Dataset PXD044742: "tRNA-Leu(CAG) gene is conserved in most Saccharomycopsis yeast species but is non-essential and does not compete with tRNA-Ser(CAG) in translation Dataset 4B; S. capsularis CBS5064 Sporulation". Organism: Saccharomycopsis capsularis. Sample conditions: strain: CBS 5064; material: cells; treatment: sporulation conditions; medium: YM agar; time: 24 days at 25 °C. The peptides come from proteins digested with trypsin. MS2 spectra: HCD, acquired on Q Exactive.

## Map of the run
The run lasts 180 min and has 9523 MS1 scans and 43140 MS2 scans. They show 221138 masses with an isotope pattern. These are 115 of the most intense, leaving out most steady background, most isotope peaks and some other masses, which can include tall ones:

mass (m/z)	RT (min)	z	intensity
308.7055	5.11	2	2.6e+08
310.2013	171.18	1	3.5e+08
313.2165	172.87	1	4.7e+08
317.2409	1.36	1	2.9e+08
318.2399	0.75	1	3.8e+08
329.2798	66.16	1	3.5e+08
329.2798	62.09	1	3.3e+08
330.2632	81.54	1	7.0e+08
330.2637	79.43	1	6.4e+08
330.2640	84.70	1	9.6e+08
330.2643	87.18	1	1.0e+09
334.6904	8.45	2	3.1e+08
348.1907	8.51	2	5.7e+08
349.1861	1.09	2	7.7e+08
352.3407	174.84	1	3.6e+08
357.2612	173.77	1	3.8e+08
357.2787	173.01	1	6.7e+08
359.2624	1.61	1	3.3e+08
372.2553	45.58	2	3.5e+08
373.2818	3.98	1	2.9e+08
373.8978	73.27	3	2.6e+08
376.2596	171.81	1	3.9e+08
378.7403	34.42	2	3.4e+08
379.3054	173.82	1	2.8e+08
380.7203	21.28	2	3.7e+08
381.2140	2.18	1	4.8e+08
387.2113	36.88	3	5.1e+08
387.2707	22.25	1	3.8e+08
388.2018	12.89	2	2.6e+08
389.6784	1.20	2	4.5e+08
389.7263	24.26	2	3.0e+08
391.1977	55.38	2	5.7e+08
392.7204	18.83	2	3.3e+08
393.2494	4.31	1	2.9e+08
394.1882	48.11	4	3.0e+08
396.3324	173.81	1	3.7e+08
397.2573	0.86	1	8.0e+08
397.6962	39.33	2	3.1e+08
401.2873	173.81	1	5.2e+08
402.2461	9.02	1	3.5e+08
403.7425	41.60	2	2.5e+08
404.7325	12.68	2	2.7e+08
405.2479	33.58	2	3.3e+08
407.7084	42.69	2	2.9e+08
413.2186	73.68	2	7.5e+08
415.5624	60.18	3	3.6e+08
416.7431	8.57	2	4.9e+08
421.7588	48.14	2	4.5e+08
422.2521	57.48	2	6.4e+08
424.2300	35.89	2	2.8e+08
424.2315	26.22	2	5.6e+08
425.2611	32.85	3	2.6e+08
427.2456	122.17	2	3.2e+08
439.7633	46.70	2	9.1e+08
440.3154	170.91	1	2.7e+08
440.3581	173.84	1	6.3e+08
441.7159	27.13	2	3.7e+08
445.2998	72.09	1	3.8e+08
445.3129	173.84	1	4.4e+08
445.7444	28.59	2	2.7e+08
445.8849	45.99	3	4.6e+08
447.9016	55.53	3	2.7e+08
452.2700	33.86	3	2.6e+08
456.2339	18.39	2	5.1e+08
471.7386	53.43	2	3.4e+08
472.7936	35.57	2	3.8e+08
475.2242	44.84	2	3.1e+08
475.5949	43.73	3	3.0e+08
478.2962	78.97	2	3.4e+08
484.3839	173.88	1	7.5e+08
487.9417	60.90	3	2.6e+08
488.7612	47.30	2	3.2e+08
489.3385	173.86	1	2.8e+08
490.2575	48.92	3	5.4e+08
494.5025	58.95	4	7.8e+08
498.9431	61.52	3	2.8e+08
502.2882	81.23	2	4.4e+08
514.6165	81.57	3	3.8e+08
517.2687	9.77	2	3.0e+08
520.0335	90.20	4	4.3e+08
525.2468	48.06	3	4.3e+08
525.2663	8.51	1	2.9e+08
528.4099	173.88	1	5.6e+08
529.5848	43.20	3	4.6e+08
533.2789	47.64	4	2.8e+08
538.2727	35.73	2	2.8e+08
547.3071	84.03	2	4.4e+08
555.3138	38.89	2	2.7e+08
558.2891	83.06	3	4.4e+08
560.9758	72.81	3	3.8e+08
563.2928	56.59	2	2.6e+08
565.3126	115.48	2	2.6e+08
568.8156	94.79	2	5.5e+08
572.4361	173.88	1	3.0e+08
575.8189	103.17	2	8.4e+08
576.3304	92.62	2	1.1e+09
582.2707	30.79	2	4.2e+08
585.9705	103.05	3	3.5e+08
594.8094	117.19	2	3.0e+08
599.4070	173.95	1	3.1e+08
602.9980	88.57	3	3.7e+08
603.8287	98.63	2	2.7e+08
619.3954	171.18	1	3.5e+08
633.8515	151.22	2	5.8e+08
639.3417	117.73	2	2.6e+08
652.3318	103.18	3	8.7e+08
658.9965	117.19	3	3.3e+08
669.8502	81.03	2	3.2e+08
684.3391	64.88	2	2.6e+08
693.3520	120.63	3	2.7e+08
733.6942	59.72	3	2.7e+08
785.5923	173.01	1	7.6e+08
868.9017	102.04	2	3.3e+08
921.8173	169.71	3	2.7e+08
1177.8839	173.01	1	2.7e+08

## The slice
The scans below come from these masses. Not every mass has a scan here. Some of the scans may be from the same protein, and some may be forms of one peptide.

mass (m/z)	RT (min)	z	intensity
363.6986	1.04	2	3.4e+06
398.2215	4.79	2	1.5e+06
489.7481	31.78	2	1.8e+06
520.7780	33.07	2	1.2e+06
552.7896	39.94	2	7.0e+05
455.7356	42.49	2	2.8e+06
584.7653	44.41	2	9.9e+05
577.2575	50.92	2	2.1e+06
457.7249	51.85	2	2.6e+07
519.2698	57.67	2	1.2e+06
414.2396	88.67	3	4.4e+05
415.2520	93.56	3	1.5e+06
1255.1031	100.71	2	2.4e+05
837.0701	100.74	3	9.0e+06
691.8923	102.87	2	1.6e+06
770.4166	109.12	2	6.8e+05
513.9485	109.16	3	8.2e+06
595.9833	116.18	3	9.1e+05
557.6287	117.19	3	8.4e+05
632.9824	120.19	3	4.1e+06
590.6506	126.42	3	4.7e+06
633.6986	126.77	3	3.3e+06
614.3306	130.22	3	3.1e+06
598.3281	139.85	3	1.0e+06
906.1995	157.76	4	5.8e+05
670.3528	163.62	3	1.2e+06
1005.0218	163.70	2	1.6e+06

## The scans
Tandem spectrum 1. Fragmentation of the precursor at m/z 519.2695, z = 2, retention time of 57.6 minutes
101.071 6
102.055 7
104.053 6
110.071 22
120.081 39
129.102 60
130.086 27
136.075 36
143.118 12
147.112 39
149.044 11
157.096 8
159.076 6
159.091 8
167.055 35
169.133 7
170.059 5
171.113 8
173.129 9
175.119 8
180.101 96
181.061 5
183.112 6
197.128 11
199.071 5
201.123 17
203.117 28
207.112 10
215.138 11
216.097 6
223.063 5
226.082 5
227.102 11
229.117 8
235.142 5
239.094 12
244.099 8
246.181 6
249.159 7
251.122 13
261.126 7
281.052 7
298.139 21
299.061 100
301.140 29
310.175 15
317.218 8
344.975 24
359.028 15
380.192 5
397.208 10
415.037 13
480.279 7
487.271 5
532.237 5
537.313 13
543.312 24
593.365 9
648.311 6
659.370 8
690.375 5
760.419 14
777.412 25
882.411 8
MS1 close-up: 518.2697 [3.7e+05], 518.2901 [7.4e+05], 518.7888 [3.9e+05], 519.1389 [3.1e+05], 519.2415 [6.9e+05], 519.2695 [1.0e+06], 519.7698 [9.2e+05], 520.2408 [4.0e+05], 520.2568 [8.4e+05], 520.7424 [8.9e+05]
Interpretation: LM(+15.99)SFPEAVK 99%
Annotated peaks:
  147.112 y1+
  246.181 y2+
  317.218 y3+
  543.312 y5+
  690.375 y6+
  777.412 y7+
  261.126 b2+
  129.102 y1-H2O+
  130.086 y1-NH3+
  197.128 b2-CH4SO+
  487.271 p-CH4SO++
  102.055 imm E
  104.053 imm M
  120.081 imm F

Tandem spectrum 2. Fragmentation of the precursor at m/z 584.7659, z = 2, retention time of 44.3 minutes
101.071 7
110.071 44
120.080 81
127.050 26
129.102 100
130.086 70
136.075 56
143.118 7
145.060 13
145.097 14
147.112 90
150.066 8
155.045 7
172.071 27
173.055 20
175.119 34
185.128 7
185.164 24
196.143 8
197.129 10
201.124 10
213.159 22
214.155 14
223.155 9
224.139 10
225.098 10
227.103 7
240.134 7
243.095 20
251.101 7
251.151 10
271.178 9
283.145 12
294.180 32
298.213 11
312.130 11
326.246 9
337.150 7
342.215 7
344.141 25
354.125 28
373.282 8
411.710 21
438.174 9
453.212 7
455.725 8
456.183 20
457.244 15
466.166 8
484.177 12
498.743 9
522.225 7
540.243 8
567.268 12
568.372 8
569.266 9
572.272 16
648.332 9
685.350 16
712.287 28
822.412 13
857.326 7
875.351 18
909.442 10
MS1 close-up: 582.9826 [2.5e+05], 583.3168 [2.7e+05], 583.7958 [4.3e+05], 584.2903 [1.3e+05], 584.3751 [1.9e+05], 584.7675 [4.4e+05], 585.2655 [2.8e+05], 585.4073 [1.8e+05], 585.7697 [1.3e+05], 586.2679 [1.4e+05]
Interpretation: not identified

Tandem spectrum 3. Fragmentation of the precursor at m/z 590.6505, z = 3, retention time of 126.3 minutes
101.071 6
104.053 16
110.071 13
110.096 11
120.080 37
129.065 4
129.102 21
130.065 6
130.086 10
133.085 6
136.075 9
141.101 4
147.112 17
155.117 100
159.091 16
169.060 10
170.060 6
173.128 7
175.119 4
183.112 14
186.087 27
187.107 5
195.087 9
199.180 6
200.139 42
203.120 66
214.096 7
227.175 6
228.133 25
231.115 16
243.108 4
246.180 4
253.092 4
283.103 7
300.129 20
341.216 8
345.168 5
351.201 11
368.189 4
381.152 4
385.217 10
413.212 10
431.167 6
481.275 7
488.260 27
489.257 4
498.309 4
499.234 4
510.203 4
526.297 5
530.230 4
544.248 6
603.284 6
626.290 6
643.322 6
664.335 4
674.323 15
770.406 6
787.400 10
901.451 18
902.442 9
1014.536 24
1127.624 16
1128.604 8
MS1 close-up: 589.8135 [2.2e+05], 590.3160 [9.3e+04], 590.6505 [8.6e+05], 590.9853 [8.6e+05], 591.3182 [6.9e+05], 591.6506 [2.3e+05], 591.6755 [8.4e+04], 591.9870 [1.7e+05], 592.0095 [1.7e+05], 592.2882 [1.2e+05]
Interpretation: VMGQNLILNIADHGFK 99%
Annotated peaks:
  147.112 y1+
  351.201 y3+
  488.260 y4+
  603.284 y5+
  674.323 y6+
  787.400 y7+
  901.451 y8+
  1014.536 y9+
  1127.624 y10+
  770.406 y14++
  231.115 b2+
  530.230 b5+
  643.322 b6+
  129.102 y1-H2O+
  130.086 y1-NH3+
  626.290 b6-NH3+
  203.120 a2+
  300.129 internal GQN
  341.216 internal NLI
  381.152 internal ADHG
  413.212 internal GQNL
  431.167 internal MGQN
  101.071 imm Q
  104.053 imm M
  110.071 imm H
  120.080 imm F

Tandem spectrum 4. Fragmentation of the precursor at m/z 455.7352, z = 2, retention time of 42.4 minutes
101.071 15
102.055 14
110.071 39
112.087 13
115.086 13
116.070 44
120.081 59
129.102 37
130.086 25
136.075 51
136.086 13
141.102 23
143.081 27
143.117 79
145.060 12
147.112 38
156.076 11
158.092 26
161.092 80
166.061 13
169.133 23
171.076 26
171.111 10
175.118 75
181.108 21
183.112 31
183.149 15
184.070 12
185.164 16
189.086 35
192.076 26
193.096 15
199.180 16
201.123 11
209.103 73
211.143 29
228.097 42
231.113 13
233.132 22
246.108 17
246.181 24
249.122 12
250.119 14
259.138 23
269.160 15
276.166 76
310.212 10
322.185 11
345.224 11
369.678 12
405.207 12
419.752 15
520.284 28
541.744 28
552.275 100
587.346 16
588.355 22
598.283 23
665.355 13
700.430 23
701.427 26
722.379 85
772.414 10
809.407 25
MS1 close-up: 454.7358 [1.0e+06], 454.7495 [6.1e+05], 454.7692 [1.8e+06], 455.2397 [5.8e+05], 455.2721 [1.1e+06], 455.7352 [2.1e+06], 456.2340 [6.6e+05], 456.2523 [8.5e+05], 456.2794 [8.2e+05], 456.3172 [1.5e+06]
Interpretation: TSGIFETR 99%
Annotated peaks:
  175.118 y1+
  276.166 y2+
  405.207 y3+
  552.275 y4+
  665.355 y5+
  722.379 y6+
  809.407 y7+
  189.086 b2+
  246.108 b3+
  158.092 y1-NH3+
  259.138 y2-NH3+
  171.076 b2-H2O+
  228.097 b3-H2O+
  161.092 a2+
  102.055 imm E
  112.087 imm R-NH3
  120.081 imm F

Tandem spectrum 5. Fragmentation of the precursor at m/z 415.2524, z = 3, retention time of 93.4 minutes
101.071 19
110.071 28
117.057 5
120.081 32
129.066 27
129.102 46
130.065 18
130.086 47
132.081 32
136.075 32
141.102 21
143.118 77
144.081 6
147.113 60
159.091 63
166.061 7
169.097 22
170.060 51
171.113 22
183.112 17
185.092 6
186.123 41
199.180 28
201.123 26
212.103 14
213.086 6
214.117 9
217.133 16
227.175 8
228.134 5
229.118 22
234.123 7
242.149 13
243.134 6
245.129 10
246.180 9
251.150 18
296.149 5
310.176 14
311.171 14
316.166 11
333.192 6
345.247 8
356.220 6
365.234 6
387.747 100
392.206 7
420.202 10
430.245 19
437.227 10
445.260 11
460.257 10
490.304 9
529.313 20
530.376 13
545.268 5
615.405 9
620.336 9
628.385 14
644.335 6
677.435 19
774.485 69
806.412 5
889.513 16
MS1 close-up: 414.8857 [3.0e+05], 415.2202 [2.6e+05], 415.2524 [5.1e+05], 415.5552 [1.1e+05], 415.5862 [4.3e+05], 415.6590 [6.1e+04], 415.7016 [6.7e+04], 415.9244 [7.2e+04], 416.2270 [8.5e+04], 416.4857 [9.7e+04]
Interpretation: AGIIDPFK(+57.02)VVK 75%
Annotated peaks:
  147.113 y1+
  246.180 y2+
  345.247 y3+
  677.435 y5+
  774.485 y6+
  387.747 y6++
  889.513 y7+
  445.260 y7++
  129.066 b2+
  242.149 b3+
  129.102 y1-H2O+
  130.086 y1-NH3+
  101.071 a2+
  430.245 internal PFK(+57.02)
  529.313 internal PFK(+57.02)V
  545.268 internal DPFK(+57.02)
  628.385 internal PFK(+57.02)VV
  120.081 imm F

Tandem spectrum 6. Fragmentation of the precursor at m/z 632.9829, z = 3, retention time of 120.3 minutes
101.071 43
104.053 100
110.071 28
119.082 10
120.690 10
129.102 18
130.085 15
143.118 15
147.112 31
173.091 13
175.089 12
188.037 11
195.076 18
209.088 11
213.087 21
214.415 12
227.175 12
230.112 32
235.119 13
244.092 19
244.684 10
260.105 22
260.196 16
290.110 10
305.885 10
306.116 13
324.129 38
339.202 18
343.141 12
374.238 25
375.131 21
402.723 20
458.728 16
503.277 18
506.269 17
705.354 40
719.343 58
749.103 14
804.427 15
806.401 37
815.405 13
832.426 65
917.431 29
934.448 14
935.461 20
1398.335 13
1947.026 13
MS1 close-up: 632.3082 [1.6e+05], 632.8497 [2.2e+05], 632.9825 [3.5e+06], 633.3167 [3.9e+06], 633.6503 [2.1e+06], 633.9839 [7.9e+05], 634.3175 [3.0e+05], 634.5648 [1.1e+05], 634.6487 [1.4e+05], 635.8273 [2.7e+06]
Interpretation: no peptide assigned

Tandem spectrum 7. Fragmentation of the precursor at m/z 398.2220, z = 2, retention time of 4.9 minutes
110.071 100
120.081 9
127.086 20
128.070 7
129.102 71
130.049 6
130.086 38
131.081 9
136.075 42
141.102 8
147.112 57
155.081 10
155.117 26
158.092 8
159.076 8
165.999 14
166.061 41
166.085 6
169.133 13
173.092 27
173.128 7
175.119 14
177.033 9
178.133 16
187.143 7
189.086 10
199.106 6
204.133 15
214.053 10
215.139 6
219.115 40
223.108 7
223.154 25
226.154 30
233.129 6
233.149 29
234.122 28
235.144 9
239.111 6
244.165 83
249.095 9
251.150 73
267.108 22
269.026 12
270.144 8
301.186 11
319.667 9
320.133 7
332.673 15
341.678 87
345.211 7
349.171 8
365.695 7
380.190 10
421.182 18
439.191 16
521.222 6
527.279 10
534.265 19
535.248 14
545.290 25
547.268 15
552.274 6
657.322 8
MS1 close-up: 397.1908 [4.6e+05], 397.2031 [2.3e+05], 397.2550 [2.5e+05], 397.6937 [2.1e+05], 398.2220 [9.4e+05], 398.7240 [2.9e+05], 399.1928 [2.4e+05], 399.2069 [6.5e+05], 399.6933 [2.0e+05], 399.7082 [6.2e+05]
Interpretation: LHEATPK 99%
Annotated peaks:
  147.112 y1+
  244.165 y2+
  345.211 y3+
  545.290 y5+
  341.678 y6++
  251.150 b2+
  380.190 b3+
  552.274 b5+
  129.102 y1-H2O+
  130.086 y1-NH3+
  226.154 y2-H2O+
  527.279 y5-H2O+
  332.673 y6-H2O++
  534.265 b5-H2O+
  223.154 a2+
  155.081 internal AT-H2O
  173.092 internal AT
  199.106 internal TP
  239.111 internal HE-CO
  249.095 internal HE-H2O
  267.108 internal HE
  270.144 internal ATP
  439.191 internal HEAT
  110.071 imm H

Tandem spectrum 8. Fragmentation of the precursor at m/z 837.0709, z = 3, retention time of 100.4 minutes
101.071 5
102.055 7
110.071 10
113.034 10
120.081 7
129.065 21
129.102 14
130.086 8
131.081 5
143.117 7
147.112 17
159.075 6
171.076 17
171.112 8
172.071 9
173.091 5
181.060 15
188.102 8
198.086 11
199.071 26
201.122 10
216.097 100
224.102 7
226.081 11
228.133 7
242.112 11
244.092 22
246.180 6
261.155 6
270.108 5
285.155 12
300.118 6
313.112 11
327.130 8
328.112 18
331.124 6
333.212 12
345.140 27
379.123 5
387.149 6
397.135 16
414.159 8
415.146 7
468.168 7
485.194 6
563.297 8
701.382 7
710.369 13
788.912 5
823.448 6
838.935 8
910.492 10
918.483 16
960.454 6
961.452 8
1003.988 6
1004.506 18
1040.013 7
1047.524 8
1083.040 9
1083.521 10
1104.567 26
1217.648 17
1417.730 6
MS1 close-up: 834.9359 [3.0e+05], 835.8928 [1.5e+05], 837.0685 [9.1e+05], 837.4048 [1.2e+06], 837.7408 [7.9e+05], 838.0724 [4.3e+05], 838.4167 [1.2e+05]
Interpretation: TNESAGDGTTSATVLGHSIFTESVK 99%
Annotated peaks:
  147.112 y1+
  246.180 y2+
  333.212 y3+
  563.297 y5+
  710.369 y6+
  823.448 y7+
  910.492 y8+
  1104.567 y10+
  1217.648 y11+
  838.935 y16++
  1003.988 y20++
  1083.040 y22++
  216.097 b2+
  345.140 b3+
  129.102 y1-H2O+
  130.086 y1-NH3+
  198.086 b2-H2O+
  199.071 b2-NH3+
  327.130 b3-H2O+
  328.112 b3-NH3+
  414.159 b4-H2O+
  415.146 b4-NH3+
  485.194 b5-H2O+
  188.102 a2+
  101.071 internal AG-CO
  129.065 internal AG
  131.081 internal SA-CO
  143.117 internal LG-CO
  159.075 internal SA
  171.112 internal LG
  173.091 internal AT
  201.122 internal TV
  226.081 internal NE-H2O
  244.092 internal NE
  313.112 internal NES-H2O
  331.124 internal NES
  102.055 imm E
  110.071 imm H
  120.081 imm F

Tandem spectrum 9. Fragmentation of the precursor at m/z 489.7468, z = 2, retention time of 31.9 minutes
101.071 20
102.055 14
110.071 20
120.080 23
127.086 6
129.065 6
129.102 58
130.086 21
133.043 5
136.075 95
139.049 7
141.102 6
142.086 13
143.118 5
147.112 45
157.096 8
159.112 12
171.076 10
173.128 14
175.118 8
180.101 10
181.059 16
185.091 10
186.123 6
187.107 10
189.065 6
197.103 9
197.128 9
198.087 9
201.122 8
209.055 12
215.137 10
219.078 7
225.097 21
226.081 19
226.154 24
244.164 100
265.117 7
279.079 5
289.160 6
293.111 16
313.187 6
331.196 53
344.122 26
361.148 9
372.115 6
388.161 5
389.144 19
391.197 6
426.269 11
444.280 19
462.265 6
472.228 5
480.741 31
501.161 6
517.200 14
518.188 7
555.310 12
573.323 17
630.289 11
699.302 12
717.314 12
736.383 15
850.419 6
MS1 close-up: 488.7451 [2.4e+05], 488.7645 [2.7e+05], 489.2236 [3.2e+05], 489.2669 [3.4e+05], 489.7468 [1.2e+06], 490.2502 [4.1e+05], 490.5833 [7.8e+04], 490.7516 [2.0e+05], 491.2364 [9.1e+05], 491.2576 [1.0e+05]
Interpretation: QNYELSPK 99%
Annotated peaks:
  147.112 y1+
  244.164 y2+
  331.196 y3+
  444.280 y4+
  573.323 y5+
  736.383 y6+
  850.419 y7+
  129.102 y1-H2O+
  130.086 y1-NH3+
  226.154 y2-H2O+
  313.187 y3-H2O+
  426.269 y4-H2O+
  555.310 y5-H2O+
  225.097 b2-H2O+
  226.081 b2-NH3+
  388.161 b3-H2O+
  389.144 b3-NH3+
  517.200 b4-H2O+
  518.188 b4-NH3+
  630.289 b5-H2O+
  717.314 b6-H2O+
  101.071 a1+
  480.741 p-H2O++
  157.096 internal SP-CO
  173.128 internal LS-CO
  185.091 internal SP
  201.122 internal LS
  265.117 internal YE-CO
  293.111 internal YE
  102.055 imm E
  136.075 imm Y

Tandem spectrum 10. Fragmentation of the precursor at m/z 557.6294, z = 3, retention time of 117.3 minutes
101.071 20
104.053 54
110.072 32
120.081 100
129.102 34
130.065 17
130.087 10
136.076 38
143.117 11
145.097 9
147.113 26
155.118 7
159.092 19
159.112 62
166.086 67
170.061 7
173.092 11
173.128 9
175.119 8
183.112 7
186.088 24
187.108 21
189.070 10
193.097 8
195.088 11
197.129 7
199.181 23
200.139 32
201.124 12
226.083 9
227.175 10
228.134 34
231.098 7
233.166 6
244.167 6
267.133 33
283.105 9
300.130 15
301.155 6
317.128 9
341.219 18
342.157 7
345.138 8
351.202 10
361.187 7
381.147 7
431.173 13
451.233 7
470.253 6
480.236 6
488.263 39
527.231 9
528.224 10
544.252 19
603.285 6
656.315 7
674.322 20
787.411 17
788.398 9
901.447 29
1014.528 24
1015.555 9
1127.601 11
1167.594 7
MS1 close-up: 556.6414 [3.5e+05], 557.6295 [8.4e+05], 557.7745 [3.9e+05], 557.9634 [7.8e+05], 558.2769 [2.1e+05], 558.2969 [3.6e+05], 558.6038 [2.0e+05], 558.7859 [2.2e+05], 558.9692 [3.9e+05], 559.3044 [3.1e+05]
Against scan 3, this peptide measures about 99.06 Da lighter. Shared peaks include that scan's y3+, y4+, y5+, y6+, y7+, y8+, y9+ and y10+. Shifted by that mass: scan 3's b5+ to 431.173 (b4+ here), b6+ to 544.252 (b5+ here).
Interpretation: MGQNLILNIADHGFK 99%
Annotated peaks:
  147.113 y1+
  351.202 y3+
  488.263 y4+
  603.285 y5+
  674.322 y6+
  787.411 y7+
  901.447 y8+
  451.233 y8++
  1014.528 y9+
  1127.601 y10+
  189.070 b2+
  317.128 b3+
  431.173 b4+
  544.252 b5+
  129.102 y1-H2O+
  130.087 y1-NH3+
  470.253 y4-H2O+
  656.315 y6-H2O+
  527.231 b5-NH3+
  300.130 internal GQN
  341.219 internal NLI
  342.157 internal HGF
  101.071 imm Q
  104.053 imm M
  110.072 imm H
  120.081 imm F

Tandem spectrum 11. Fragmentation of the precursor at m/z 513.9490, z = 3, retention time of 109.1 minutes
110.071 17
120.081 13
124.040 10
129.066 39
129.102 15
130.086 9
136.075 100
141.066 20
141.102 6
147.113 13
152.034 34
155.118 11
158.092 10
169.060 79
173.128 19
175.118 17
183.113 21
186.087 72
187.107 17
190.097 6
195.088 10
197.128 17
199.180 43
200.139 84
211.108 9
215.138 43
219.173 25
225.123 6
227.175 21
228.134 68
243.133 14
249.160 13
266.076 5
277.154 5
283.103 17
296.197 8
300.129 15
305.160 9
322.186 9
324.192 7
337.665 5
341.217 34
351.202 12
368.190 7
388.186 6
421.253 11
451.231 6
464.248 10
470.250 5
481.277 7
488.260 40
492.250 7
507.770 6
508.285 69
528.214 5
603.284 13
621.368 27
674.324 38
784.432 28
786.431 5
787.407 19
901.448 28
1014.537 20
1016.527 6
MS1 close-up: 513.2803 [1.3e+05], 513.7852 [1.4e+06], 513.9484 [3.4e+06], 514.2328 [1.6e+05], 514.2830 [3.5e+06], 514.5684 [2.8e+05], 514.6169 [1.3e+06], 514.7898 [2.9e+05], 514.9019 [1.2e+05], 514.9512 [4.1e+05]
Against scan 10, this peptide measures about 131.04 Da lighter. Recurring here: that scan's y3+, y4+, y5+, y6+, y7+, y8+, y8++ and y9+. Shifted by that mass: scan 10's b3+ to 186.087 (b2+ here), b4+ to 300.129 (b3+ here).
Interpretation: GQNLILNIADHGFK 99%
Annotated peaks:
  147.113 y1+
  351.202 y3+
  488.260 y4+
  603.284 y5+
  674.324 y6+
  337.665 y6++
  787.407 y7+
  901.448 y8+
  451.231 y8++
  1014.537 y9+
  507.770 y9++
  186.087 b2+
  300.129 b3+
  129.102 y1-H2O+
  130.086 y1-NH3+
  277.154 y2-NH3+
  470.250 y4-H2O+
  169.060 b2-NH3+
  283.103 b3-NH3+
  508.285 b5-H2O+
  621.368 b6-H2O+
  158.092 a2+
  341.217 internal NLI
  110.071 imm H
  120.081 imm F

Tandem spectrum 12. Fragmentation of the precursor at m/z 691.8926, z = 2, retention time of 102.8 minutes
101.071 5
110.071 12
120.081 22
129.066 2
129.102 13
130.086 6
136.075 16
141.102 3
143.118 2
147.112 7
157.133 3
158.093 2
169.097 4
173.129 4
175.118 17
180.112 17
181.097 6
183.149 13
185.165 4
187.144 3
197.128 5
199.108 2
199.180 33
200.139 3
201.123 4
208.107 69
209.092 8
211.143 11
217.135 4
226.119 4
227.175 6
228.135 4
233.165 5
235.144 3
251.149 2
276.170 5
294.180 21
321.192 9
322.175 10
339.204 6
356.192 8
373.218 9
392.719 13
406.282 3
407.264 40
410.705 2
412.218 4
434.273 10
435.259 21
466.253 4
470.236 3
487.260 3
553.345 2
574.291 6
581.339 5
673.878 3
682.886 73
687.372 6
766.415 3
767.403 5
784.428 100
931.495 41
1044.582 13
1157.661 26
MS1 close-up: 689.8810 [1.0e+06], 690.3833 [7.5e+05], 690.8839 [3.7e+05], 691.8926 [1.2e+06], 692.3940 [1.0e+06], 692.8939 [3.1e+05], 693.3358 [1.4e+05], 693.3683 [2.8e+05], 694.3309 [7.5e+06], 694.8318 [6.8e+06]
Interpretation: QPIIFPLSNPTR 99%
Annotated peaks:
  175.118 y1+
  276.170 y2+
  373.218 y3+
  487.260 y4+
  574.291 y5+
  687.372 y6+
  784.428 y7+
  392.719 y7++
  931.495 y8+
  466.253 y8++
  1044.582 y9+
  1157.661 y10+
  226.119 b2+
  339.204 b3+
  158.093 y1-NH3+
  356.192 y3-NH3+
  470.236 y4-NH3+
  766.415 y7-H2O+
  767.403 y7-NH3+
  208.107 b2-H2O+
  209.092 b2-NH3+
  321.192 b3-H2O+
  322.175 b3-NH3+
  434.273 b4-H2O+
  435.259 b4-NH3+
  581.339 b5-H2O+
  101.071 a1+
  682.886 p-H2O++
  173.129 internal LS-CO
  181.097 internal PT-H2O
  183.149 internal PI-CO
  199.108 internal PT
  199.180 internal II-CO
  201.123 internal LS
  211.143 internal PI
  227.175 internal II
  412.218 internal PLSN
  120.081 imm F

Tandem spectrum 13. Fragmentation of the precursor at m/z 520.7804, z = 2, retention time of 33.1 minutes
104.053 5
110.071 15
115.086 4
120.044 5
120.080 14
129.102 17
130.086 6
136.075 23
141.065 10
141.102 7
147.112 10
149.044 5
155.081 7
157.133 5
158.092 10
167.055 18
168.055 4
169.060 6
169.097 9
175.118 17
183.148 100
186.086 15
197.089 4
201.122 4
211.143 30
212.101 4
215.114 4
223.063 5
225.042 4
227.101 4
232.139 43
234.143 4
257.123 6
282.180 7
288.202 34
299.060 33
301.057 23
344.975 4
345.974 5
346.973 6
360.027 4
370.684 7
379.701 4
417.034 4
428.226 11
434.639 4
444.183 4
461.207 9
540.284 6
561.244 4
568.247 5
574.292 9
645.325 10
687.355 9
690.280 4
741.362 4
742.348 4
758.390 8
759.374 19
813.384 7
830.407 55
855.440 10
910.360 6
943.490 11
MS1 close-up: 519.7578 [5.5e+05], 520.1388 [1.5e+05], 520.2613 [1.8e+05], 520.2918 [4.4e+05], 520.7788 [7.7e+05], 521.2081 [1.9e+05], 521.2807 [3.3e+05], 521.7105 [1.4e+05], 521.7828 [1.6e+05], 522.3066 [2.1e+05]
Interpretation: PIANAINDGR 99%
Annotated peaks:
  175.118 y1+
  232.139 y2+
  461.207 y4+
  574.292 y5+
  645.325 y6+
  759.374 y7+
  830.407 y8+
  943.490 y9+
  211.143 b2+
  282.180 b3+
  158.092 y1-NH3+
  215.114 y2-NH3+
  444.183 y4-NH3+
  741.362 y7-H2O+
  742.348 y7-NH3+
  813.384 y8-NH3+
  183.148 a2+
  186.086 internal AN
  257.123 internal ANA

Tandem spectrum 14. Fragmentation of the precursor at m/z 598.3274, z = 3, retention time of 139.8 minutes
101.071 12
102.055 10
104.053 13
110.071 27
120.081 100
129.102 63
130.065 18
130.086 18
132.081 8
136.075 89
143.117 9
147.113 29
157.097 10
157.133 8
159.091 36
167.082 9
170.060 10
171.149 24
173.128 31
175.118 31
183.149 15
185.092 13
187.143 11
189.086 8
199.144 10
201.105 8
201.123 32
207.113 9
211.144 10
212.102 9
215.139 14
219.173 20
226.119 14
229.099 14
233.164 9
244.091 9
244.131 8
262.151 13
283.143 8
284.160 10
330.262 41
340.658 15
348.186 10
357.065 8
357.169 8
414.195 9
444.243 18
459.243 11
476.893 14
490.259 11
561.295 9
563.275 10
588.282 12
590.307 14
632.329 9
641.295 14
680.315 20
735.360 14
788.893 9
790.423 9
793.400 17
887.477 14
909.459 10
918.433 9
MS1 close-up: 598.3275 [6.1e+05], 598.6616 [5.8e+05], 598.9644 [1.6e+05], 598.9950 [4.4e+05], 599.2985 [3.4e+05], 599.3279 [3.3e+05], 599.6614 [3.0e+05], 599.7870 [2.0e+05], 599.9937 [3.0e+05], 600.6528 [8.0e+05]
Interpretation: ISTIQDILPSLELSNK plus a sodium ion in place of a proton (+21.982 Da), site not determined 90%
Annotated peaks:
  147.113 y1+
  348.186 y3+
  590.307 y5+
  790.423 y7+
  887.477 y8+
  444.243 y8++
  201.123 b2+
  680.315 b6+
  793.400 b7+
  129.102 y1-H2O+
  130.086 y1-NH3+
  244.131 y2-NH3+
  284.160 b3-H2O+
  173.128 a2+
  101.071 imm Q
  102.055 imm E

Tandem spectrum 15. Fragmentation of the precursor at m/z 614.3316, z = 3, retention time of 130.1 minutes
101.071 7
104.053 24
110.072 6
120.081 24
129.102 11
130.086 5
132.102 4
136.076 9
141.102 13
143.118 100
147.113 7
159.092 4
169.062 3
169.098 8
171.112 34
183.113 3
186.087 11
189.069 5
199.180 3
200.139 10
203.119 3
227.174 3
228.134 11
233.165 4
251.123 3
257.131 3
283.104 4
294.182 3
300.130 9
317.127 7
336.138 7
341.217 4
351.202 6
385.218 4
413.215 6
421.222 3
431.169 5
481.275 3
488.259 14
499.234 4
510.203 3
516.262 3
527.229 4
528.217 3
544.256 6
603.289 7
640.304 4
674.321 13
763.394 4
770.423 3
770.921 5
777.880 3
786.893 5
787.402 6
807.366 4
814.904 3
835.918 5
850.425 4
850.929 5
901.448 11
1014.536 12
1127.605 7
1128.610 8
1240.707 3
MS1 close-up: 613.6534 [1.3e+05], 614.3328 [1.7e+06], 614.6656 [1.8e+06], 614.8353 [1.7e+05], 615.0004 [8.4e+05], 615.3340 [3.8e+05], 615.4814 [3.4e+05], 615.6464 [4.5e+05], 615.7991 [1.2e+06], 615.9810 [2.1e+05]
Relative to scan 3, this peptide measures about 71.04 Da heavier. The peaks in common include that scan's y4+, y5+, y6+, y7+, y8+, y9+, y10+ and y14++.
Interpretation: AVMGQNLILNIADHGFK 99%
Annotated peaks:
  147.113 y1+
  294.182 y2+
  351.202 y3+
  488.259 y4+
  603.289 y5+
  674.321 y6+
  787.402 y7+
  901.448 y8+
  1014.536 y9+
  1127.605 y10+
  1240.707 y11+
  770.423 y14++
  171.112 b2+
  129.102 y1-H2O+
  130.086 y1-NH3+
  143.118 a2+
  186.087 internal GQ
  189.069 internal MG
  199.180 internal LI-CO
  200.139 internal NL-CO
  227.174 internal LI
  228.134 internal NL
  300.130 internal GQN
  317.127 internal MGQ
  341.217 internal NLI
  413.215 internal GQNL
  431.169 internal MGQN
  101.071 imm Q
  104.053 imm M
  110.072 imm H
  120.081 imm F
  770.921 y14++ iso1
  1128.610 y10+ iso1

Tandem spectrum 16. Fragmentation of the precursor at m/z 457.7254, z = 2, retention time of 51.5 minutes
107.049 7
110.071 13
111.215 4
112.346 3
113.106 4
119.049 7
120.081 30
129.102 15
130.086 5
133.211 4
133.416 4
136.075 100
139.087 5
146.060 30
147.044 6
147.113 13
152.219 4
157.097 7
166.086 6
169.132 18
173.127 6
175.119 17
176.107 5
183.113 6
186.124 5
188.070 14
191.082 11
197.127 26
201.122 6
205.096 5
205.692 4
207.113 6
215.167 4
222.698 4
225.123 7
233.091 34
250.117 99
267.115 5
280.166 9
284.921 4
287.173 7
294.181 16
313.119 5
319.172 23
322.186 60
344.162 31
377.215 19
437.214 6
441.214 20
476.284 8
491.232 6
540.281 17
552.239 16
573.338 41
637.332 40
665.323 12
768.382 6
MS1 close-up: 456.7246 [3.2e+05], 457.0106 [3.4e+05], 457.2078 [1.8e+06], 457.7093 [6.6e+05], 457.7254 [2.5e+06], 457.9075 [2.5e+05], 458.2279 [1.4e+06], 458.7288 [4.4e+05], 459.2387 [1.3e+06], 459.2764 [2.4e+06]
Interpretation: none found

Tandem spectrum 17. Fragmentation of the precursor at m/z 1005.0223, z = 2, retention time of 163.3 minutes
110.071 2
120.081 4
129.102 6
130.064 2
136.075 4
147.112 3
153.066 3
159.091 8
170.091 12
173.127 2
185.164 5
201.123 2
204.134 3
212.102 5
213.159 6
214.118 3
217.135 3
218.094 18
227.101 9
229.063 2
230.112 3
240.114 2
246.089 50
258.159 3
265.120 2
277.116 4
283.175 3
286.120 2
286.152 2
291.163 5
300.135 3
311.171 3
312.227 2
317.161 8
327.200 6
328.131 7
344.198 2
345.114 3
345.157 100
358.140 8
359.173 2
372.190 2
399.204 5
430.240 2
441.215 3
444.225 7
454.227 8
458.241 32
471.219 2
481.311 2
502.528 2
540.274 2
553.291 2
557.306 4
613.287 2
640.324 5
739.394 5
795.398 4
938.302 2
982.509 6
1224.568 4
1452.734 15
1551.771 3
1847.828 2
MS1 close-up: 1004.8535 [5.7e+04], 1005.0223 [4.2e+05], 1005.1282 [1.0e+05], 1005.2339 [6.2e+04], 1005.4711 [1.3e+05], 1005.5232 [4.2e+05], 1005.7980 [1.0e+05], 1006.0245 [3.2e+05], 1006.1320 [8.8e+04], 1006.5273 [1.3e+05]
Interpretation: NMVIVPEM(+15.99)IGSVIGVYSGK 99%
Annotated peaks:
  147.112 y1+
  204.134 y2+
  291.163 y3+
  454.227 y4+
  553.291 y5+
  1452.734 y14+
  246.089 b2+
  345.157 b3+
  458.241 b4+
  557.306 b5+
  129.102 y1-H2O+
  229.063 b2-NH3+
  328.131 b3-NH3+
  441.215 b4-NH3+
  218.094 a2+
  317.161 a3+
  185.164 internal VI-CO
  213.159 internal VI
  227.101 internal PE
  312.227 internal VIV
  344.198 internal MVI
  136.075 imm Y

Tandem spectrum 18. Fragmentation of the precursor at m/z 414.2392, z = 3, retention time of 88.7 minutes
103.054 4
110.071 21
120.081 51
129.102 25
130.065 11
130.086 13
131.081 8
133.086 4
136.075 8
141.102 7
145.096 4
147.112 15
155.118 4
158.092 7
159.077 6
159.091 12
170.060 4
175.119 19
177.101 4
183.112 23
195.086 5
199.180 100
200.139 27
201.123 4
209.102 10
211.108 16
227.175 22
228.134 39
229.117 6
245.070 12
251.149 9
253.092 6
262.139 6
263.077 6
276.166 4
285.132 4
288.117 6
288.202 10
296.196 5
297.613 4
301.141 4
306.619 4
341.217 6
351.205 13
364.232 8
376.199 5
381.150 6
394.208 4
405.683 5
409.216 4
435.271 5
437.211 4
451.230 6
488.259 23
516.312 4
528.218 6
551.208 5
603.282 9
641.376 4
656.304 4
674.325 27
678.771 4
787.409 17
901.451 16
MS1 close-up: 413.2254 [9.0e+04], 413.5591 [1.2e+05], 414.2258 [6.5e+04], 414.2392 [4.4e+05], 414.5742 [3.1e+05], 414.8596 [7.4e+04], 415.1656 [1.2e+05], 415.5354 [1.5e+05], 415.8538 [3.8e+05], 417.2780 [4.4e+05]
Relative to scan 11, the neutral mass is about 299.13 Da lighter. The peaks in common include that scan's y1+, y3+, y4+, y5+, y6+, y7+, y8+ and y8++.
Interpretation: LILNIADHGFK 99%
Annotated peaks:
  147.112 y1+
  351.205 y3+
  488.259 y4+
  603.282 y5+
  674.325 y6+
  787.409 y7+
  394.208 y7++
  901.451 y8+
  451.230 y8++
  227.175 b2+
  129.102 y1-H2O+
  130.086 y1-NH3+
  656.304 y6-H2O+
  199.180 a2+
  195.086 internal HG
  200.139 internal LN-CO
  228.134 internal LN
  253.092 internal DH
  341.217 internal ILN
  381.150 internal ADHG
  437.211 internal IADH
  110.071 imm H
  120.081 imm F

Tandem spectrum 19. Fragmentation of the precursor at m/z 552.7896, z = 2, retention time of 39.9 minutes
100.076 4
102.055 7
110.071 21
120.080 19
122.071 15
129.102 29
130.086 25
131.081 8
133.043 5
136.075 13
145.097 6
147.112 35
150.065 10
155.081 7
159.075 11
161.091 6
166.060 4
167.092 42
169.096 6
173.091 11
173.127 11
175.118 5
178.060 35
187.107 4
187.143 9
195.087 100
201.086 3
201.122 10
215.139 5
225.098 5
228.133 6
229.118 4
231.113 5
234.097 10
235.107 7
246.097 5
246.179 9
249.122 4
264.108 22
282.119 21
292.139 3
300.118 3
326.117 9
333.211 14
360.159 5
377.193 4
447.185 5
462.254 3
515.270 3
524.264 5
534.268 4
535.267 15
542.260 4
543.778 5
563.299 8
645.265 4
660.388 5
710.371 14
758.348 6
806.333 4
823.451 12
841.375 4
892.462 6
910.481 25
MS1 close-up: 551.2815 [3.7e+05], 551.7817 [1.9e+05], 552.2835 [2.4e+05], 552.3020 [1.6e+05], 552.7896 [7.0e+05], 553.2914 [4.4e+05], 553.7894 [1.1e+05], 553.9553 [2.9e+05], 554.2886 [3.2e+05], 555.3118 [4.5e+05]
Compared with scan 8, the neutral mass is about 1404.63 Da lighter. Recurring here: scan 8's y1+, y2+, y3+, y5+, y6+, y7+ and y8+.
Interpretation: GHSIFTESVK 99%
Annotated peaks:
  147.112 y1+
  246.179 y2+
  333.211 y3+
  462.254 y4+
  563.299 y5+
  710.371 y6+
  823.451 y7+
  910.481 y8+
  195.087 b2+
  282.119 b3+
  542.260 b5+
  129.102 y1-H2O+
  130.086 y1-NH3+
  892.462 y8-H2O+
  515.270 y9-H2O++
  264.108 b3-H2O+
  377.193 b4-H2O+
  524.264 b5-H2O+
  841.375 b8-H2O+
  167.092 a2+
  543.778 p-H2O++
  169.096 internal SV-H2O
  173.127 internal SI-CO
  187.107 internal SV
  201.122 internal SI
  225.098 internal HS
  231.113 internal FT-H2O
  249.122 internal FT
  102.055 imm E
  110.071 imm H
  120.080 imm F

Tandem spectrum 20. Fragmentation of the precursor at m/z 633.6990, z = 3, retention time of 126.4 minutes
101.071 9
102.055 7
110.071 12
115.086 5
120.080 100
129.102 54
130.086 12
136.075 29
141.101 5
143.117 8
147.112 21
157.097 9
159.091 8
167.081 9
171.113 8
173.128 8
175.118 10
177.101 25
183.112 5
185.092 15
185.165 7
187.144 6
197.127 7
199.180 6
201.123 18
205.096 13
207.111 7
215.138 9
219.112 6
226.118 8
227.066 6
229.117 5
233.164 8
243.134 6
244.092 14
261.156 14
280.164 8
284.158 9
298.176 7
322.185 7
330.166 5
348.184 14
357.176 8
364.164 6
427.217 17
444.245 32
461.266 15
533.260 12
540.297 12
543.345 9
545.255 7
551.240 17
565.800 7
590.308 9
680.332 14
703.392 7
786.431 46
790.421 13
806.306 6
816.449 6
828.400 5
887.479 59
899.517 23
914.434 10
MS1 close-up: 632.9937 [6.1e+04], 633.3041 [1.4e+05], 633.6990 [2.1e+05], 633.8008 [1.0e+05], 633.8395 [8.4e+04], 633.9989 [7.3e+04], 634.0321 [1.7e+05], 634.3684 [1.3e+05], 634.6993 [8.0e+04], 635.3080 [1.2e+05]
Against scan 14, this peptide measures about 106.11 Da heavier. Shared peaks include that scan's y1+, y3+, y5+, y7+, y8+ and y8++. Moved by the same mass: scan 14's b6+ to 786.431 (b7+ here), b7+ to 899.517 (b8+ here).
Interpretation: KISTIQDILPSLELSNK 99%
Annotated peaks:
  147.112 y1+
  261.156 y2+
  348.184 y3+
  461.266 y4+
  590.308 y5+
  703.392 y6+
  790.421 y7+
  887.479 y8+
  444.245 y8++
  543.345 b5+
  786.431 b7+
  899.517 b8+
  129.102 y1-H2O+
  130.086 y1-NH3+
  280.164 internal LPS-H2O
  298.176 internal LPS
  330.166 internal SLE
  357.176 internal IQD
  427.217 internal PSLE
  540.297 internal PSLEL
  101.071 imm Q
  102.055 imm E

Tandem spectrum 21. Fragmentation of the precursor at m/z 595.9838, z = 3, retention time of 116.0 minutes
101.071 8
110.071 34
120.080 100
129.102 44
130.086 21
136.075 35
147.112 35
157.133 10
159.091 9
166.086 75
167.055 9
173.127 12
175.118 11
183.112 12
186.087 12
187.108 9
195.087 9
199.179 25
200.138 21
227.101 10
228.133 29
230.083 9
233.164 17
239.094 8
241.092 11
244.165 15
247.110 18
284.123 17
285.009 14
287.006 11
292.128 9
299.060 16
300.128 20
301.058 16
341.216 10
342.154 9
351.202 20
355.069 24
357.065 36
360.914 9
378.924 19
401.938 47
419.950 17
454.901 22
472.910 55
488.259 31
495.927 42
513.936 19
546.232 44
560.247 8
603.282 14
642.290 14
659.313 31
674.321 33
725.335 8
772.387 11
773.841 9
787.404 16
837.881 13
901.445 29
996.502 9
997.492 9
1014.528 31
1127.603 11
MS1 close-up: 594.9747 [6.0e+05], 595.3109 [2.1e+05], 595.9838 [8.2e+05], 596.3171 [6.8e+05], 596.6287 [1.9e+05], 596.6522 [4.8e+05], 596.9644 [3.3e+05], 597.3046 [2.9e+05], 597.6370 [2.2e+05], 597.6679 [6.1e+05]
Compared with scan 3, this peptide measures about 16.00 Da heavier. The peaks in common include scan 3's y3+, y4+, y5+, y6+, y7+, y8+, y9+ and y10+. Moved by the same mass: scan 3's b2+ to 247.110, b5+ to 546.232, b6+ to 659.313.
Interpretation: VM(+15.99)GQNLILNIADHGFK 99%
Annotated peaks:
  147.112 y1+
  351.202 y3+
  488.259 y4+
  603.282 y5+
  674.321 y6+
  787.404 y7+
  901.445 y8+
  1014.528 y9+
  1127.603 y10+
  247.110 b2+
  546.232 b5+
  659.313 b6+
  772.387 b7+
  129.102 y1-H2O+
  130.086 y1-NH3+
  997.492 y9-NH3+
  183.112 b2-CH4SO+
  642.290 b6-NH3+
  300.128 internal GQN
  341.216 internal NLI
  342.154 internal HGF
  101.071 imm Q
  110.071 imm H
  120.080 imm F

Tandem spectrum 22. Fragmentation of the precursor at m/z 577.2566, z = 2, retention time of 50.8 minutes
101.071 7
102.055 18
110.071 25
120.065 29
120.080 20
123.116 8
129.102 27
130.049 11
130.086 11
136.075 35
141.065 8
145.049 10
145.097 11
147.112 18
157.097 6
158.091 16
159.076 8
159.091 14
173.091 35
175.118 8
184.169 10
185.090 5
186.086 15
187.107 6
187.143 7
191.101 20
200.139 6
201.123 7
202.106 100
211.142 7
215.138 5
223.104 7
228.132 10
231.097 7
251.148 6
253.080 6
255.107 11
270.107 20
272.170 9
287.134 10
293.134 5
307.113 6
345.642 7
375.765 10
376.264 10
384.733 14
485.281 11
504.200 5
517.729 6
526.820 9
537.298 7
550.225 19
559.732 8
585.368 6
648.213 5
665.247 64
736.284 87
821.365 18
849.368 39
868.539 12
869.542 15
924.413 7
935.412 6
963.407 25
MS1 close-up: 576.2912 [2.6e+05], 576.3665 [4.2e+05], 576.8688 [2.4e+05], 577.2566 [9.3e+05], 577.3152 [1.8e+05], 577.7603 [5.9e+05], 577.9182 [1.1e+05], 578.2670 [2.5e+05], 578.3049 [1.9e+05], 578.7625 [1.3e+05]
Interpretation: DRYDDALNAT 99%
Annotated peaks:
  120.065 y1+
  191.101 y2+
  550.225 b4+
  665.247 b5+
  736.284 b6+
  849.368 b7+
  963.407 b8+
  517.729 b9++
  102.055 y1-H2O+
  173.091 y2-H2O+
  287.134 y3-H2O+
  255.107 b2-NH3+
  648.213 b5-NH3+
  935.412 a8+
  136.075 imm Y

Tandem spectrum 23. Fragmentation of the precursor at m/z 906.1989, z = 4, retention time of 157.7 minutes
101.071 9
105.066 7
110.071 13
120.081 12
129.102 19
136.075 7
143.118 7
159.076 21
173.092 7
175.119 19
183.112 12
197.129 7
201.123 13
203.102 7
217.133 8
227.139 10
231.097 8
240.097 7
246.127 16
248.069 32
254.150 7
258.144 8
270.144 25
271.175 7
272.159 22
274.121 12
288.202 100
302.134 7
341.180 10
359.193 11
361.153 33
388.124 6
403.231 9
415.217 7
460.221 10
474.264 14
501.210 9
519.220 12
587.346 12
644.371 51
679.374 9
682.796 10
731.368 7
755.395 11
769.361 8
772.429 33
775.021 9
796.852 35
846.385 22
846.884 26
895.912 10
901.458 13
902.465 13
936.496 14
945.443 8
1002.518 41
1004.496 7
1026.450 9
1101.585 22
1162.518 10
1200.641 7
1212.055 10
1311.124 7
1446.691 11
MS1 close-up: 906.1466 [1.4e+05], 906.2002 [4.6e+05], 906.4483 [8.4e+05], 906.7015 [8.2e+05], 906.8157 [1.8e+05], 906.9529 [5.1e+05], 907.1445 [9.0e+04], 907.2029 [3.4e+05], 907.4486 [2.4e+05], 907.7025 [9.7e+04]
Interpretation: TGISC(+57.02)VVPFASHVDQTEHDLDVIVTEQGLADLR 90%
Annotated peaks:
  175.119 y1+
  288.202 y2+
  403.231 y3+
  474.264 y4+
  587.346 y5+
  644.371 y6+
  772.429 y7+
  1002.518 y9+
  1101.585 y10+
  159.076 b2+
  272.159 b3+
  359.193 b4+
  519.220 b5+
  271.175 y2-NH3+
  755.395 y7-NH3+
  254.150 b3-H2O+
  341.180 b4-H2O+
  501.210 b5-H2O+
  183.112 internal IS-H2O
  197.129 internal VP
  201.123 internal IS
  203.102 internal TE-CO
  231.097 internal TE
  248.069 internal SC(+57.02)
  258.144 internal GIS
  361.153 internal ISC(+57.02)
  460.221 internal ISC(+57.02)V
  101.071 imm Q
  110.071 imm H
  120.081 imm F

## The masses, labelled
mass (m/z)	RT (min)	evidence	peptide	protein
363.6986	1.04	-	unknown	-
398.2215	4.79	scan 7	LHEATPK	Malic enzyme (A0AAV5QQU4)
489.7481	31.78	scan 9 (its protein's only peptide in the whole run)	QNYELSPK	Proteasome subunit beta (A0AAV5QN33) (rests on one peptide)
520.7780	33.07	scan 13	PIANAINDGR	Acetyl-CoA hydrolase (A0AAV5QSB4)
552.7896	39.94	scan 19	GHSIFTESVK	Chaperone ATPase (A0AAV5QPB2)
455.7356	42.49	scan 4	TSGIFETR	Guanine nucleotide-binding protein subunit alpha (A0AAV5QMT7)
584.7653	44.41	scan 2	unknown	-
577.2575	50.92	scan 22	DRYDDALNAT	Chaperone ATPase (A0AAV5QPB2)
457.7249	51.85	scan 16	unknown	-
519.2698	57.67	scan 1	LM(+15.99)SFPEAVK	Hsp90 cochaperone (A0AAV5QKT6)
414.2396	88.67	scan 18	LILNIADHGFK	6-phosphogluconate dehydrogenase, decarboxylating (A0AAV5QPG0)
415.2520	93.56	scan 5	AGIIDPFK(+57.02)VVK (uncertain)	Chaperone ATPase (A0AAV5QPB2), if the peptide is right
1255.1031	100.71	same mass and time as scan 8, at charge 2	TNESAGDGTTSATVLGHSIFTESVK	Chaperone ATPase (A0AAV5QPB2)
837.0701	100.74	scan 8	TNESAGDGTTSATVLGHSIFTESVK	Chaperone ATPase (A0AAV5QPB2)
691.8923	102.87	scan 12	QPIIFPLSNPTR	Malic enzyme (A0AAV5QQU4)
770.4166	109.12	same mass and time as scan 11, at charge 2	GQNLILNIADHGFK	6-phosphogluconate dehydrogenase, decarboxylating (A0AAV5QPG0)
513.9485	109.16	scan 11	GQNLILNIADHGFK	6-phosphogluconate dehydrogenase, decarboxylating (A0AAV5QPG0)
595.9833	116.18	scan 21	VM(+15.99)GQNLILNIADHGFK	6-phosphogluconate dehydrogenase, decarboxylating (A0AAV5QPG0)
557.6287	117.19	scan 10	MGQNLILNIADHGFK	6-phosphogluconate dehydrogenase, decarboxylating (A0AAV5QPG0)
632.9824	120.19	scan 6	unknown	-
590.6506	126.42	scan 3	VMGQNLILNIADHGFK	6-phosphogluconate dehydrogenase, decarboxylating (A0AAV5QPG0)
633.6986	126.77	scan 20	KISTIQDILPSLELSNK	Chaperone ATPase (A0AAV5QPB2)
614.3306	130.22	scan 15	AVMGQNLILNIADHGFK	6-phosphogluconate dehydrogenase, decarboxylating (A0AAV5QPG0)
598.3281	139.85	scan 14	ISTIQDILPSLELSNK + a sodium ion in place of a proton (+21.982 Da) (site open)	Chaperone ATPase (A0AAV5QPB2)
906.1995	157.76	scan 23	TGISC(+57.02)VVPFASHVDQTEHDLDVIVTEQGLADLR	Acetyl-CoA hydrolase (A0AAV5QSB4)
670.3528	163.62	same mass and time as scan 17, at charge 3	NMVIVPEM(+15.99)IGSVIGVYSGK	Ribosomal 40S subunit protein S15 (A0AAV5QNA9)
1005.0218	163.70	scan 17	NMVIVPEM(+15.99)IGSVIGVYSGK	Ribosomal 40S subunit protein S15 (A0AAV5QNA9)

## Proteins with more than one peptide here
- Scans 3, 10, 11, 15, 18 and 21: 5 peptides of 6-phosphogluconate dehydrogenase, decarboxylating (DASC09_037920, A0AAV5QPG0, Saccharomycopsis crataegensis). These scans cover residues 13-29 of its 492 residues.
- Scans 7 and 12: 2 peptides of Malic enzyme (DASC09_046180, A0AAV5QQU4, Saccharomycopsis crataegensis). These scans cover residues 422-440 of its 591 residues.
- Scans 8, 14, 19, 20 and 22: 5 peptides of Chaperone ATPase (DASC09_038760, A0AAV5QPB2, Saccharomycopsis crataegensis). These scans cover residues 102-126, 247-263 and 416-425 of its 571 residues. Scan 5 may belong here too.
- Scans 13 and 23: 2 peptides of Acetyl-CoA hydrolase (DASC09_051350, A0AAV5QSB4, Saccharomycopsis crataegensis). These scans cover residues 99-108 and 419-451 of its 523 residues.